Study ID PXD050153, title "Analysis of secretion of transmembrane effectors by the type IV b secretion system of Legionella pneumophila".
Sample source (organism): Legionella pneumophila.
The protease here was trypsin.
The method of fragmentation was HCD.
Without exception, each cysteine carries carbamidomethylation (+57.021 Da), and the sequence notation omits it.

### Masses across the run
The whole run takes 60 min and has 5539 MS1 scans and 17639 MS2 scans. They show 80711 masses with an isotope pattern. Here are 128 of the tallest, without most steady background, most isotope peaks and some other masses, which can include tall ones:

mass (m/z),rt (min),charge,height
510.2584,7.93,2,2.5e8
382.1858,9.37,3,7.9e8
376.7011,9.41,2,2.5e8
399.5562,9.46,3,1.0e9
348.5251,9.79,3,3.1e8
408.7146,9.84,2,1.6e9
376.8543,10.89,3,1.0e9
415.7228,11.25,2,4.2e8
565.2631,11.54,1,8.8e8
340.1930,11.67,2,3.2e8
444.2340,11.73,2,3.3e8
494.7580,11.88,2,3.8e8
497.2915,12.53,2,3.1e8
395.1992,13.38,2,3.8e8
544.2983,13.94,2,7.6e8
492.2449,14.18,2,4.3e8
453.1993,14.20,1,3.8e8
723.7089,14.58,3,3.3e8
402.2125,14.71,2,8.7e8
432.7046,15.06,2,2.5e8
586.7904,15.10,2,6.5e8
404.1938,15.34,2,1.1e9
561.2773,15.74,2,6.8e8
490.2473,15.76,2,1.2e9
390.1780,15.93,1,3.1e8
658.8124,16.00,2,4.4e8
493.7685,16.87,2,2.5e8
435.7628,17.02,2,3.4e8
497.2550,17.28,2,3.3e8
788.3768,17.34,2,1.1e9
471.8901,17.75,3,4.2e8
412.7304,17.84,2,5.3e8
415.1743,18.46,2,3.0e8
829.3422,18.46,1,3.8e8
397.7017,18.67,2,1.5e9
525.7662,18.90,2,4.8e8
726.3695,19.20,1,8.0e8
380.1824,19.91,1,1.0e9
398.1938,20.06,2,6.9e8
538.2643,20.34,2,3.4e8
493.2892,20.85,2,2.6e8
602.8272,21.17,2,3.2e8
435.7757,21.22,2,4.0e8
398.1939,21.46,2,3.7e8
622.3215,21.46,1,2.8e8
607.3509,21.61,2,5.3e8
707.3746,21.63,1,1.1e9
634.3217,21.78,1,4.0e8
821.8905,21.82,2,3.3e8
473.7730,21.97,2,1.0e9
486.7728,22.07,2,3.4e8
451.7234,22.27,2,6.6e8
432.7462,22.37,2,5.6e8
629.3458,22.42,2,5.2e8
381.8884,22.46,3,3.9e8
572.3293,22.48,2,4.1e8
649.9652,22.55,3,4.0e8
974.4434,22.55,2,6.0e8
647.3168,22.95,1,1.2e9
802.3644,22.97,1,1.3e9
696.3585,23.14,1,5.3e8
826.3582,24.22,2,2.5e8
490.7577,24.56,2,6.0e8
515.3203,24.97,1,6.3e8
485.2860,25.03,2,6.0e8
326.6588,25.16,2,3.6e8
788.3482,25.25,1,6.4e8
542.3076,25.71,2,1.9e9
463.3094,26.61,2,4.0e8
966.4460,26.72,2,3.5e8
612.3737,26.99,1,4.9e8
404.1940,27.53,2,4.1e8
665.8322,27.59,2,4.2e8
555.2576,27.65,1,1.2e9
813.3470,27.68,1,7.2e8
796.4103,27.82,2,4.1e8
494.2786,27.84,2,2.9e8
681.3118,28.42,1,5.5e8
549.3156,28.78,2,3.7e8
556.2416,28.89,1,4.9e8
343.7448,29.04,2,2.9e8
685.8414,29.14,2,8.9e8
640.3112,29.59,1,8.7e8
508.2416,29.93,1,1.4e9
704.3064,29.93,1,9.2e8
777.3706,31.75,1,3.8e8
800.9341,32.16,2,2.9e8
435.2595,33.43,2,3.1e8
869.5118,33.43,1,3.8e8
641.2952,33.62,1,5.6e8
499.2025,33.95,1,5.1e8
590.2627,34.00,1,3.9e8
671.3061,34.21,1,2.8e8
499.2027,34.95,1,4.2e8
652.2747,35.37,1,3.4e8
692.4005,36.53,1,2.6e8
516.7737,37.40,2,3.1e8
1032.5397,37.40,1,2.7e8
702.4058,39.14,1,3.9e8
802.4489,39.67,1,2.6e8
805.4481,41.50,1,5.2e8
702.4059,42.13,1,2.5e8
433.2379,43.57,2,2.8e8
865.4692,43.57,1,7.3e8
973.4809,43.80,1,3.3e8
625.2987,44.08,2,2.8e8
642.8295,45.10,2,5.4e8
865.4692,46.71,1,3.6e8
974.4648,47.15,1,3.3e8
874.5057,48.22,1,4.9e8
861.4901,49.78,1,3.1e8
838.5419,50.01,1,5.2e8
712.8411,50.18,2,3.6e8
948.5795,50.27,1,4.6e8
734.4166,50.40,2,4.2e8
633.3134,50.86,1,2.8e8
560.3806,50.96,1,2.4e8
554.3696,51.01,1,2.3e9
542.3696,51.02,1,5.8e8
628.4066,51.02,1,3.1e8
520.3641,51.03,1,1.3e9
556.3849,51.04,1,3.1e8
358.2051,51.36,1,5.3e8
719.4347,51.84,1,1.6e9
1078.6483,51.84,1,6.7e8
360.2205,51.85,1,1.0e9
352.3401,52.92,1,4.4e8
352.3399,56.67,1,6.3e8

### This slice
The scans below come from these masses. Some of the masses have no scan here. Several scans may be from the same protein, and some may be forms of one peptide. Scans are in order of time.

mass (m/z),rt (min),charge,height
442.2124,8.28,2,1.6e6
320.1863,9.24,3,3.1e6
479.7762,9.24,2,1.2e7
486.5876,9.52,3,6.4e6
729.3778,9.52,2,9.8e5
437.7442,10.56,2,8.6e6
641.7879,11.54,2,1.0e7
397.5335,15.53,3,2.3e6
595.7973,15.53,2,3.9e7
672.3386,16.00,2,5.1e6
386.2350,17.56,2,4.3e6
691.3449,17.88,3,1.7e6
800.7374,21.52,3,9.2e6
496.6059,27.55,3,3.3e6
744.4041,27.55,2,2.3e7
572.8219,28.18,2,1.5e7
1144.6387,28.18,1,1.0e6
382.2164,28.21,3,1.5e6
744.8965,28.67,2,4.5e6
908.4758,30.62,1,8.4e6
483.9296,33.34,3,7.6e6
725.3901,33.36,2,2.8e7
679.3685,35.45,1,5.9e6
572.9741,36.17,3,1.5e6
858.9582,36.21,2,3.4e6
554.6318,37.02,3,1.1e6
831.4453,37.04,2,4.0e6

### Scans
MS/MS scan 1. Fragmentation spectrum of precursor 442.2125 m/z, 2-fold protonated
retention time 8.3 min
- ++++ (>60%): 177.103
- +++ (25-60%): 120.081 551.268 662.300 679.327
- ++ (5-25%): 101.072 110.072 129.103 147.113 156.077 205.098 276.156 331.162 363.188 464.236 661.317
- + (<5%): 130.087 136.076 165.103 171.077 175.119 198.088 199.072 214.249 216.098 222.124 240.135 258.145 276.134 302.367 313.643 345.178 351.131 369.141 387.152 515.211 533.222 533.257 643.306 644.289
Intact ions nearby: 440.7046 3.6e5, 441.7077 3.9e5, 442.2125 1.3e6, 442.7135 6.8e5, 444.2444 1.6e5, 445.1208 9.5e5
Fragment matches: {"147.113": "y1", "276.156": "y2", "363.188": "y3", "464.236": "y4", "551.268": "y5", "276.134": "y5(2+)", "679.327": "y6", "205.098": "b2", "129.103": "y1-18", "130.087": "y1-17", "258.145": "y2-18", "345.178": "y3-18", "533.257": "y5-18", "661.317": "y6-18", "662.300": "y6-17", "331.162": "y6-18(2+)", "177.103": "a2", "198.088": "QS-18 internal", "216.098": "QS internal", "101.072": "imm. Q", "120.081": "imm. F"}
Best candidate: GFQSTSEK
Confidence in the match: high
Source protein: Outer membrane protein TolC (lpg0699, Q5ZXN2)

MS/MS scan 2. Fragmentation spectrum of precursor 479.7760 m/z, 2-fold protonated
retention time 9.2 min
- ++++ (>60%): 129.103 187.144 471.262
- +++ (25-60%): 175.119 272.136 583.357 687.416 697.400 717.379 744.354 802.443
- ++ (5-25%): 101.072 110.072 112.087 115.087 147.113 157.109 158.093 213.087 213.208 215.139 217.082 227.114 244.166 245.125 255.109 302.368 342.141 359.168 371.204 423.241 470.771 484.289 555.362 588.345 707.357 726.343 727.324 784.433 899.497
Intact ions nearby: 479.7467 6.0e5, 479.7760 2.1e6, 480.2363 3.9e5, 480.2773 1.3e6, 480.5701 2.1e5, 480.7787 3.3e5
Fragment matches: {"175.119": "y1", "588.345": "y5", "687.416": "y6", "802.443": "y7", "272.136": "b2", "371.204": "b3", "484.289": "b4", "583.357": "b5", "697.400": "b6", "784.433": "b7", "157.109": "y1-18", "158.093": "y1-17", "245.125": "y2-17", "359.168": "y3-17", "255.109": "b2-17", "555.362": "a5", "470.771": "prec-18(2+)", "471.262": "prec-17(2+)", "112.087": "imm. R-17"}
Best candidate: RDVIVNSR
Confidence in the match: high
Source protein: Outer membrane protein TolC (lpg0699, Q5ZXN2)

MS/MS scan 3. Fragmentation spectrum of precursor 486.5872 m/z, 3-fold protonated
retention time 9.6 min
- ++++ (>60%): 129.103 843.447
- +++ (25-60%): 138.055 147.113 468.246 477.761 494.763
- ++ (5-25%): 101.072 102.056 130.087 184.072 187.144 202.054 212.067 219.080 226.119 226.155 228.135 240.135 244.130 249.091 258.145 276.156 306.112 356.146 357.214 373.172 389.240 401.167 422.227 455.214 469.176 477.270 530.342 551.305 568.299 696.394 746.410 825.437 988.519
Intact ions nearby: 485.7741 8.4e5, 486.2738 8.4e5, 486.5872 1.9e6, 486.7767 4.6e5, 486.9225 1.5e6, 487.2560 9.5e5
Fragment matches: {"147.113": "y1", "530.342": "y4", "746.410": "y6", "988.519": "y8", "494.763": "y8(2+)", "551.305": "y9(2+)", "129.103": "y1-18", "130.087": "y1-17", "212.067": "b2-17", "101.072": "imm. Q", "102.056": "imm. E"}
Best candidate: NNQINQSENLRK
Confidence in the match: fairly high
Source protein: Outer membrane protein TolC (lpg0699, Q5ZXN2)

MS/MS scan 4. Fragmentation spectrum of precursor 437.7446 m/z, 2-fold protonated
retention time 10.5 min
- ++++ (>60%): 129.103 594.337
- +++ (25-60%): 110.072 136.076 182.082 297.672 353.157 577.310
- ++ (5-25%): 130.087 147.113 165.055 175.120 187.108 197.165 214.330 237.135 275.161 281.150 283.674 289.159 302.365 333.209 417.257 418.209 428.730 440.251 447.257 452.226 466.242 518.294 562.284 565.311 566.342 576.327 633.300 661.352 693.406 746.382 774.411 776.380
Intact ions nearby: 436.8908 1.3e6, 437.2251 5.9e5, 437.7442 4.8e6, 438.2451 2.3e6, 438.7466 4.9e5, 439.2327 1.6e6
Fragment matches: {"182.082": "y1", "281.150": "y2", "418.209": "y3", "633.300": "y5", "746.382": "y6", "594.337": "b5", "297.672": "b5(2+)", "693.406": "b6", "440.251": "b4-17", "576.327": "b5-18", "577.310": "b5-17", "289.159": "b5-17(2+)", "566.342": "a5", "237.135": "HV internal", "353.157": "TNH internal", "452.226": "TNHV internal", "466.242": "LTNH internal", "110.072": "imm. H", "136.076": "imm. Y"}
Best candidate: KLTNHVY
Confidence in the match: high
Source protein: Outer membrane protein TolC (lpg0699, Q5ZXN2)

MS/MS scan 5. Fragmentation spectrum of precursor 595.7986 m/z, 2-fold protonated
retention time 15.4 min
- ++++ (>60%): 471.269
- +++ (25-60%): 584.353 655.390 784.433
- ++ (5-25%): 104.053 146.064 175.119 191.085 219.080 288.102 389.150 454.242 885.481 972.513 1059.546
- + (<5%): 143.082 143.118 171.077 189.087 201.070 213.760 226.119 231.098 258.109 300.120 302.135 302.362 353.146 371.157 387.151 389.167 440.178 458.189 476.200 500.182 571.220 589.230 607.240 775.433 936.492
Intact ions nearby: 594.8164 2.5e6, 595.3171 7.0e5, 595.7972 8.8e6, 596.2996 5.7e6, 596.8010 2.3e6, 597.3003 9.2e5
Fragment matches: {"175.119": "y1", "471.269": "y4", "584.353": "y5", "655.390": "y6", "784.433": "y7", "885.481": "y8", "972.513": "y9", "1059.546": "y10", "219.080": "b2", "607.240": "b6", "454.242": "y4-17", "201.070": "b2-18", "288.102": "b3-18", "389.150": "b4-18", "589.230": "b6-18", "191.085": "a2", "171.077": "ST-18 internal", "189.087": "ST internal", "226.119": "PQ internal", "231.098": "TE internal", "302.135": "TEA internal", "389.167": "STEA internal", "104.053": "imm. M"}
Best candidate: MSSTEAIPQAR
Confidence in the match: high
Source protein: Outer membrane protein TolC (lpg0699, Q5ZXN2)

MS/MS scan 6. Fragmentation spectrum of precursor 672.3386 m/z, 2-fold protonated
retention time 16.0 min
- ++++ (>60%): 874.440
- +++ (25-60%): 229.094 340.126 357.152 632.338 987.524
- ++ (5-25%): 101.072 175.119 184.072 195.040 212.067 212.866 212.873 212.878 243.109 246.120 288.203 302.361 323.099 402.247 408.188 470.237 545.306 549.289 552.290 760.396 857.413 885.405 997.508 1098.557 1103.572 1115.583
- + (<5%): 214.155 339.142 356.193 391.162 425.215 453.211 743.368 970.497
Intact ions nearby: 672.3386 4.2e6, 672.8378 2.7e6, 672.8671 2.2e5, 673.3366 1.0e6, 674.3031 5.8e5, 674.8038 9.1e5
Fragment matches: {"175.119": "y1", "288.203": "y2", "402.247": "y3", "545.306": "y4", "632.338": "y5", "760.396": "y6", "874.440": "y7", "987.524": "y8", "1115.583": "y9", "229.094": "b2", "357.152": "b3", "470.237": "b4", "743.368": "y6-17", "857.413": "y7-17", "970.497": "y8-17", "1098.557": "y9-17", "549.289": "y9-18(2+)", "212.067": "b2-17", "339.142": "b3-18", "340.126": "b3-17", "453.211": "b4-17", "243.109": "NQ internal", "356.193": "NQI internal", "101.072": "imm. Q"}
Best candidate: NNQINQSE(me)NLR
Confidence in the match: fairly high
Source protein: Outer membrane protein TolC (lpg0699, Q5ZXN2)

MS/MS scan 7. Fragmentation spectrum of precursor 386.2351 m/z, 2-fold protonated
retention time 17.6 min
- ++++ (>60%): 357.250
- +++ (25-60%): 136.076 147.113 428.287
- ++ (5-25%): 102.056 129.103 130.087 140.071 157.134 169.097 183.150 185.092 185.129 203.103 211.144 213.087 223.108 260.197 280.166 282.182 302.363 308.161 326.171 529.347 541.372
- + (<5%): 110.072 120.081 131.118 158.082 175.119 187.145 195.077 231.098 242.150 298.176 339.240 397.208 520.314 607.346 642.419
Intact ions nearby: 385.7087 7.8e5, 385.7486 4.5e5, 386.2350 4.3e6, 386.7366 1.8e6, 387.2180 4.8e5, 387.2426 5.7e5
Fragment matches: {"147.113": "y1", "260.197": "y2", "357.250": "y3", "428.287": "y4", "541.372": "y5", "642.419": "y6", "231.098": "b2", "129.103": "y1-18", "130.087": "y1-17", "339.240": "y3-18", "213.087": "b2-18", "326.171": "b3-18", "397.208": "b4-18", "607.346": "b6-18", "102.056": "a1", "203.103": "a2", "157.134": "LA-28 internal", "169.097": "AP internal", "183.150": "PL-28 internal", "185.129": "LA internal", "211.144": "PL internal", "282.182": "LAP internal"}
Best candidate: ETLAPLK
Confidence in the match: high
Source protein: Outer membrane protein TolC (lpg0699, Q5ZXN2)

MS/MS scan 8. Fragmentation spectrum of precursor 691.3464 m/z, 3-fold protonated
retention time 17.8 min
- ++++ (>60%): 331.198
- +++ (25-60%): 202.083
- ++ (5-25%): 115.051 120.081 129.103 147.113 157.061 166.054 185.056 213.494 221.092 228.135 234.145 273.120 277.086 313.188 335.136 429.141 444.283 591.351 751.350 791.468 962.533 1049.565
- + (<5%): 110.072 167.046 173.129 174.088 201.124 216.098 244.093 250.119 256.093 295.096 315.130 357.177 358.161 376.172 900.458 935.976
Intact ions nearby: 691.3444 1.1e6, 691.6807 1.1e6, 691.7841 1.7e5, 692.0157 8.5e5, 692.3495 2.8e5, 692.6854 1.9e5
Fragment matches: {"147.113": "y1", "234.145": "y2", "331.198": "y3", "444.283": "y4", "591.351": "y5", "791.468": "y7", "962.533": "y9", "1049.565": "y10", "900.458": "y17(2+)", "935.976": "y18(2+)", "202.083": "b2", "273.120": "b3", "129.103": "y1-18", "313.188": "y3-18", "185.056": "b2-17", "256.093": "b3-17", "174.088": "a2", "173.129": "TV-28 internal", "201.124": "TV internal", "216.098": "SQ internal", "228.135": "QV internal", "110.072": "imm. H", "120.081": "imm. F"}
Best candidate: SNASQVHNNASGNTVFIPSK
Confidence in the match: high
Source protein: Outer membrane protein TolC (lpg0699, Q5ZXN2)

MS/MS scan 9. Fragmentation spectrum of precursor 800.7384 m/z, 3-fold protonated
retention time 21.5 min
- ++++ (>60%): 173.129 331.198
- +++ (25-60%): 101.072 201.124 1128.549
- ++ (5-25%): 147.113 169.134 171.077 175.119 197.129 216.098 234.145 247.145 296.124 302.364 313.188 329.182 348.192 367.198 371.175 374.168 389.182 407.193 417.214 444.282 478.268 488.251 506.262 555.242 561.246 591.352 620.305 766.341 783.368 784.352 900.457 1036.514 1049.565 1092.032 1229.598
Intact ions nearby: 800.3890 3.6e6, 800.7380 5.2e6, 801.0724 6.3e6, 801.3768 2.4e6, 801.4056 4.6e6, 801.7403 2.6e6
Against scan 8, the neutral mass is about 328.18 Da heavier. The peaks in common include that scan's y1, y2, y3, y4, y5, y10 and y17(2+).
Fragment matches: {"147.113": "y1", "234.145": "y2", "331.198": "y3", "444.282": "y4", "591.352": "y5", "1049.565": "y10", "900.457": "y17(2+)", "1036.514": "y20(2+)", "201.124": "b2", "329.182": "b3", "313.188": "y3-18", "1092.032": "y21-17(2+)", "173.129": "a2", "216.098": "QS internal", "247.145": "VF internal", "348.192": "TVF internal", "101.072": "imm. Q"}
Best candidate: SLQSNASQVHNNASGNTVFIPSK
Confidence in the match: fairly high
Source protein: Outer membrane protein TolC (lpg0699, Q5ZXN2)

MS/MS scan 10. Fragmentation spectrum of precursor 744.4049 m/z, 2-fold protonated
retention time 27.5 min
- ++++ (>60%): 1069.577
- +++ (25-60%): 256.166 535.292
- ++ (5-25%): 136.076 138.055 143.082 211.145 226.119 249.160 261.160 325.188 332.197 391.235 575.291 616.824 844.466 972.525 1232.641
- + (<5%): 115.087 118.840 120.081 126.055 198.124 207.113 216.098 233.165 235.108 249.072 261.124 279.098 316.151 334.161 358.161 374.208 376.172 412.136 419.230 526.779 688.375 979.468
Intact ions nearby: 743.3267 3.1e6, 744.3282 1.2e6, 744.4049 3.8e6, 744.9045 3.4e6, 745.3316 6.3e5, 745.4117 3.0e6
Fragment matches: {"575.291": "y6", "688.375": "y7", "844.466": "y9", "972.525": "y10", "1069.577": "y11", "535.292": "y11(2+)", "1232.641": "y12", "616.824": "y12(2+)", "143.082": "b2", "256.166": "b3", "419.230": "b4", "526.779": "y11-17(2+)", "115.087": "a2", "391.235": "a4", "198.124": "PQ-28 internal", "216.098": "SQ internal", "226.119": "PQ internal", "261.124": "YP internal", "325.188": "PQV internal", "374.208": "LYP internal", "136.076": "imm. Y"}
Best candidate: AALYPQVGLGSQAGR
Confidence in the match: high
Source protein: Outer membrane protein TolC (lpg0699, Q5ZXN2)

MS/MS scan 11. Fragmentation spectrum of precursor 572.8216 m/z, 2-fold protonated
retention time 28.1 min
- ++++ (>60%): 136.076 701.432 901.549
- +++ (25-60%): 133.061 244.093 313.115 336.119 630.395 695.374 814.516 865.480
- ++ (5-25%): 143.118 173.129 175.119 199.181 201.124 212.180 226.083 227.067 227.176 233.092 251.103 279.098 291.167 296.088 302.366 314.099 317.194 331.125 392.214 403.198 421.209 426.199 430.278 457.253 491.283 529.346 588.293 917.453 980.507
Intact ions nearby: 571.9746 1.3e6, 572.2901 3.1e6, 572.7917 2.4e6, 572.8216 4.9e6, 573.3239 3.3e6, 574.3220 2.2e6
Fragment matches: {"175.119": "y1", "317.194": "y3", "430.278": "y4", "529.346": "y5", "630.395": "y6", "701.432": "y7", "814.516": "y8", "901.549": "y9", "244.093": "b2", "331.125": "b3", "226.083": "b2-18", "227.067": "b2-17", "313.115": "b3-18", "314.099": "b3-17", "426.199": "b4-18", "173.129": "SI-28 internal", "201.124": "SI internal"}
Best candidate: DQSIATVIAAR
Confidence in the match: high
Source protein: Outer membrane protein TolC (lpg0699, Q5ZXN2)

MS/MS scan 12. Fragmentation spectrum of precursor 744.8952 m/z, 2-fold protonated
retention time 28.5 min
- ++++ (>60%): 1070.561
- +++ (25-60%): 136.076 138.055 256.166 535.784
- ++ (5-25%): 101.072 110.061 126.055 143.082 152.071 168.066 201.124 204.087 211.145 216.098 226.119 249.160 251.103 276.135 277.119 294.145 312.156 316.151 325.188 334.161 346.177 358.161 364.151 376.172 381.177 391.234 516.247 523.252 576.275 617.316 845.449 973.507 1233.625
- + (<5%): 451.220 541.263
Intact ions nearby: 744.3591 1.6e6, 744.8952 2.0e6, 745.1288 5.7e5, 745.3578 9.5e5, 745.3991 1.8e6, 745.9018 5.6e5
Compared with scan 10, this peptide measures about 0.98 Da heavier. Recurring here: that scan's b2 and b3. Moved by the same mass, divided by the ion's charge: that scan's y6 to 576.275, y9 to 845.449, y10 to 973.507, y11 to 1070.561, y11(2+) to 535.784.
Fragment matches: {"576.275": "y6", "845.449": "y9", "973.507": "y10", "1070.561": "y11", "535.784": "y11(2+)", "1233.625": "y12", "617.316": "y12(2+)", "143.082": "b2", "256.166": "b3", "226.119": "PQ internal", "325.188": "PQV internal", "101.072": "imm. Q", "136.076": "imm. Y"}
Best candidate: AALYPQVGLGSQ(deam)AGR
Confidence in the match: medium
Source protein: Outer membrane protein TolC (lpg0699, Q5ZXN2), if the peptide is right

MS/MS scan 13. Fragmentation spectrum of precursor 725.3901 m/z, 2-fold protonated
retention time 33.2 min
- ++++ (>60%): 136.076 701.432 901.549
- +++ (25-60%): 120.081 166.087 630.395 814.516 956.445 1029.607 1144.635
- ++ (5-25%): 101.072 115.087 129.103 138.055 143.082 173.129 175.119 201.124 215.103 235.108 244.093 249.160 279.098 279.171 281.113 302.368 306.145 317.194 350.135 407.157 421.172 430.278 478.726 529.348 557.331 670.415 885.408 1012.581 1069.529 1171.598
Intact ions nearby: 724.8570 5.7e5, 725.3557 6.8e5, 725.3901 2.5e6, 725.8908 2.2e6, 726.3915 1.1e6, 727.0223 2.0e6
Relative to scan 11, this peptide measures about 305.14 Da heavier. Recurring here: that scan's y1, y3, y4, y5, y6, y7, y8 and y9.
Fragment matches: {"175.119": "y1", "317.194": "y3", "430.278": "y4", "529.348": "y5", "630.395": "y6", "701.432": "y7", "814.516": "y8", "901.549": "y9", "1029.607": "y10", "1144.635": "y11", "143.082": "b2", "306.145": "b3", "421.172": "b4", "1012.581": "y10-17", "115.087": "a2", "173.129": "SI-28 internal", "201.124": "SI internal", "235.108": "AY internal", "244.093": "DQ internal", "279.098": "YD internal", "350.135": "AYD internal", "407.157": "YDQ internal", "101.072": "imm. Q", "136.076": "imm. Y"}
Best candidate: AAYDQSIATVIAAR
Confidence in the match: high
Source protein: Outer membrane protein TolC (lpg0699, Q5ZXN2)

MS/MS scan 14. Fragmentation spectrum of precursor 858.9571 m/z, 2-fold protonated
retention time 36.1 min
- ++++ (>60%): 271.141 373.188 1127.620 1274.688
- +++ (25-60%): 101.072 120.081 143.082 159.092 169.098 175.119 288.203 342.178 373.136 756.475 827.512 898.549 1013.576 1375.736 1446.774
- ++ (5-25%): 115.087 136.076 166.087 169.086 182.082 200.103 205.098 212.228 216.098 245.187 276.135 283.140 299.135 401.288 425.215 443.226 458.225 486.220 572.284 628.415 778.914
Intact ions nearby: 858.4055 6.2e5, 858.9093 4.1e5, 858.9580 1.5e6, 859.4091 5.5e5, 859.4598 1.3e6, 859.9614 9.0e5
Fragment matches: {"175.119": "y1", "288.203": "y2", "401.288": "y3", "628.415": "y5", "756.475": "y6", "827.512": "y7", "898.549": "y8", "1013.576": "y9", "1127.620": "y10", "1274.688": "y11", "1375.736": "y12", "1446.774": "y13", "143.082": "b2", "271.141": "b3", "342.178": "b4", "443.226": "b5", "778.914": "y14-18(2+)", "425.215": "b5-18", "572.284": "b6-18", "115.087": "a2", "200.103": "AQ internal", "101.072": "imm. Q", "120.081": "imm. F"}
Best candidate: AAQATFNDAAQNLILR
Confidence in the match: high
Source protein: Outer membrane protein TolC (lpg0699, Q5ZXN2)

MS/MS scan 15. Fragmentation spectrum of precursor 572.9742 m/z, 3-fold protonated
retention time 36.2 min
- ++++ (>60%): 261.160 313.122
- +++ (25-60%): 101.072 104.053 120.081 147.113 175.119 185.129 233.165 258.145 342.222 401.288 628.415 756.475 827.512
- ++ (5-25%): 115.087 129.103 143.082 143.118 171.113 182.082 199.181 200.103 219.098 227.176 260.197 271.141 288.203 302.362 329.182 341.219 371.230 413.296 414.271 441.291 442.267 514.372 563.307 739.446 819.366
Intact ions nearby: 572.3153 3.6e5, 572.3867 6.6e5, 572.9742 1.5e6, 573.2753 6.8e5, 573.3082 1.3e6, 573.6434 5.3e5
Same neutral mass as scan 14, at another charge and at about the same time. The peaks in common include that scan's b2, b3, y1, y2, y3, y5, y6 and y7.
Fragment matches: {"175.119": "y1", "288.203": "y2", "401.288": "y3", "514.372": "y4", "628.415": "y5", "756.475": "y6", "827.512": "y7", "143.082": "b2", "271.141": "b3", "819.366": "b8", "739.446": "y6-17", "115.087": "a2", "341.219": "NLI internal", "101.072": "imm. Q", "120.081": "imm. F"}
Best candidate: AAQATFNDAAQNLILR
Confidence in the match: high
Source protein: Outer membrane protein TolC (lpg0699, Q5ZXN2)

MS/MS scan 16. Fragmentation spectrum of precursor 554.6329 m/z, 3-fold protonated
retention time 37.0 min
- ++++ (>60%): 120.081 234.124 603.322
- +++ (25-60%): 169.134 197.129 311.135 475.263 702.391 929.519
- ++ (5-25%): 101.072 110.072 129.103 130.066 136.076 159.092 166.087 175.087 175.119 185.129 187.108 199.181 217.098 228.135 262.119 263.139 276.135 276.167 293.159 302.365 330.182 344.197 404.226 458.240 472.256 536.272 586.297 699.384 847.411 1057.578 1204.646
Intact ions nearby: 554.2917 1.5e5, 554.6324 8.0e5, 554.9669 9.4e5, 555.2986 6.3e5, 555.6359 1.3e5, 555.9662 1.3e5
Fragment matches: {"175.119": "y1", "276.167": "y2", "404.226": "y3", "475.263": "y4", "603.322": "y5", "702.391": "y6", "929.519": "y9", "1057.578": "y10", "1204.646": "y11", "262.119": "b2", "458.240": "b4", "847.411": "b8", "586.297": "y5-17", "293.159": "y5-18(2+)", "234.124": "a2", "169.134": "PV-28 internal", "197.129": "PV internal", "228.135": "VQ internal", "276.135": "FQ internal", "344.197": "FPV internal", "472.256": "PVFQ internal", "101.072": "imm. Q", "120.081": "imm. F"}
Best candidate: NFPVFQGGLVQAQTR
Confidence in the match: high
Source protein: Outer membrane protein TolC (lpg0699, Q5ZXN2)

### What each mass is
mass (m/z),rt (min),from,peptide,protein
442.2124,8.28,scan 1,GFQSTSEK,Outer membrane protein TolC (Q5ZXN2)
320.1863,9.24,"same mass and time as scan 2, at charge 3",RDVIVNSR,Outer membrane protein TolC (Q5ZXN2)
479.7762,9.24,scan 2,RDVIVNSR,Outer membrane protein TolC (Q5ZXN2)
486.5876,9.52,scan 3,NNQINQSENLRK,Outer membrane protein TolC (Q5ZXN2)
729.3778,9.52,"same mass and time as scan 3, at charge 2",NNQINQSENLRK,Outer membrane protein TolC (Q5ZXN2)
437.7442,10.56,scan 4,KLTNHVY,Outer membrane protein TolC (Q5ZXN2)
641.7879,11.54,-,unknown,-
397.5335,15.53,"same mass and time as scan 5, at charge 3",MSSTEAIPQAR,Outer membrane protein TolC (Q5ZXN2)
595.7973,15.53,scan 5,MSSTEAIPQAR,Outer membrane protein TolC (Q5ZXN2)
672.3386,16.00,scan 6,NNQINQSE(me)NLR,Outer membrane protein TolC (Q5ZXN2)
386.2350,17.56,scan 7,ETLAPLK,Outer membrane protein TolC (Q5ZXN2)
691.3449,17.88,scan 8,SNASQVHNNASGNTVFIPSK,Outer membrane protein TolC (Q5ZXN2)
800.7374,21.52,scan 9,SLQSNASQVHNNASGNTVFIPSK,Outer membrane protein TolC (Q5ZXN2)
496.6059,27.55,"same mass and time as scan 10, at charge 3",AALYPQVGLGSQAGR,Outer membrane protein TolC (Q5ZXN2)
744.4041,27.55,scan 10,AALYPQVGLGSQAGR,Outer membrane protein TolC (Q5ZXN2)
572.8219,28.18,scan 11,DQSIATVIAAR,Outer membrane protein TolC (Q5ZXN2)
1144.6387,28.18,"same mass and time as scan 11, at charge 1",DQSIATVIAAR,Outer membrane protein TolC (Q5ZXN2)
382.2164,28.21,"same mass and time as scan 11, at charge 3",DQSIATVIAAR,Outer membrane protein TolC (Q5ZXN2)
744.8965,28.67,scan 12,AALYPQVGLGSQ(deam)AGR (uncertain),"Outer membrane protein TolC (Q5ZXN2), if the peptide is right"
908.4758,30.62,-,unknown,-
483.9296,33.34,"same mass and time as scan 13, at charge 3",AAYDQSIATVIAAR,Outer membrane protein TolC (Q5ZXN2)
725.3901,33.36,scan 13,AAYDQSIATVIAAR,Outer membrane protein TolC (Q5ZXN2)
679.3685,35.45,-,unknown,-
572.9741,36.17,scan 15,AAQATFNDAAQNLILR,Outer membrane protein TolC (Q5ZXN2)
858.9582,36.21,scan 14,AAQATFNDAAQNLILR,Outer membrane protein TolC (Q5ZXN2)
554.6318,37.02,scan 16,NFPVFQGGLVQAQTR,Outer membrane protein TolC (Q5ZXN2)
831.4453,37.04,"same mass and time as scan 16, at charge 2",NFPVFQGGLVQAQTR,Outer membrane protein TolC (Q5ZXN2)

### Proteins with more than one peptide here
- Scans 1, 2, 3, 4, 5, 6, 7, 8, 9, 10, 11, 13, 14, 15 and 16: 14 peptides of Outer membrane protein TolC (lpg0699, Q5ZXN2). These scans cover residues 45-70, 117-132, 183-221, 275-297, 308-322, 327-334 and 340-347 of its 455 residues. Scan 12 may belong here too.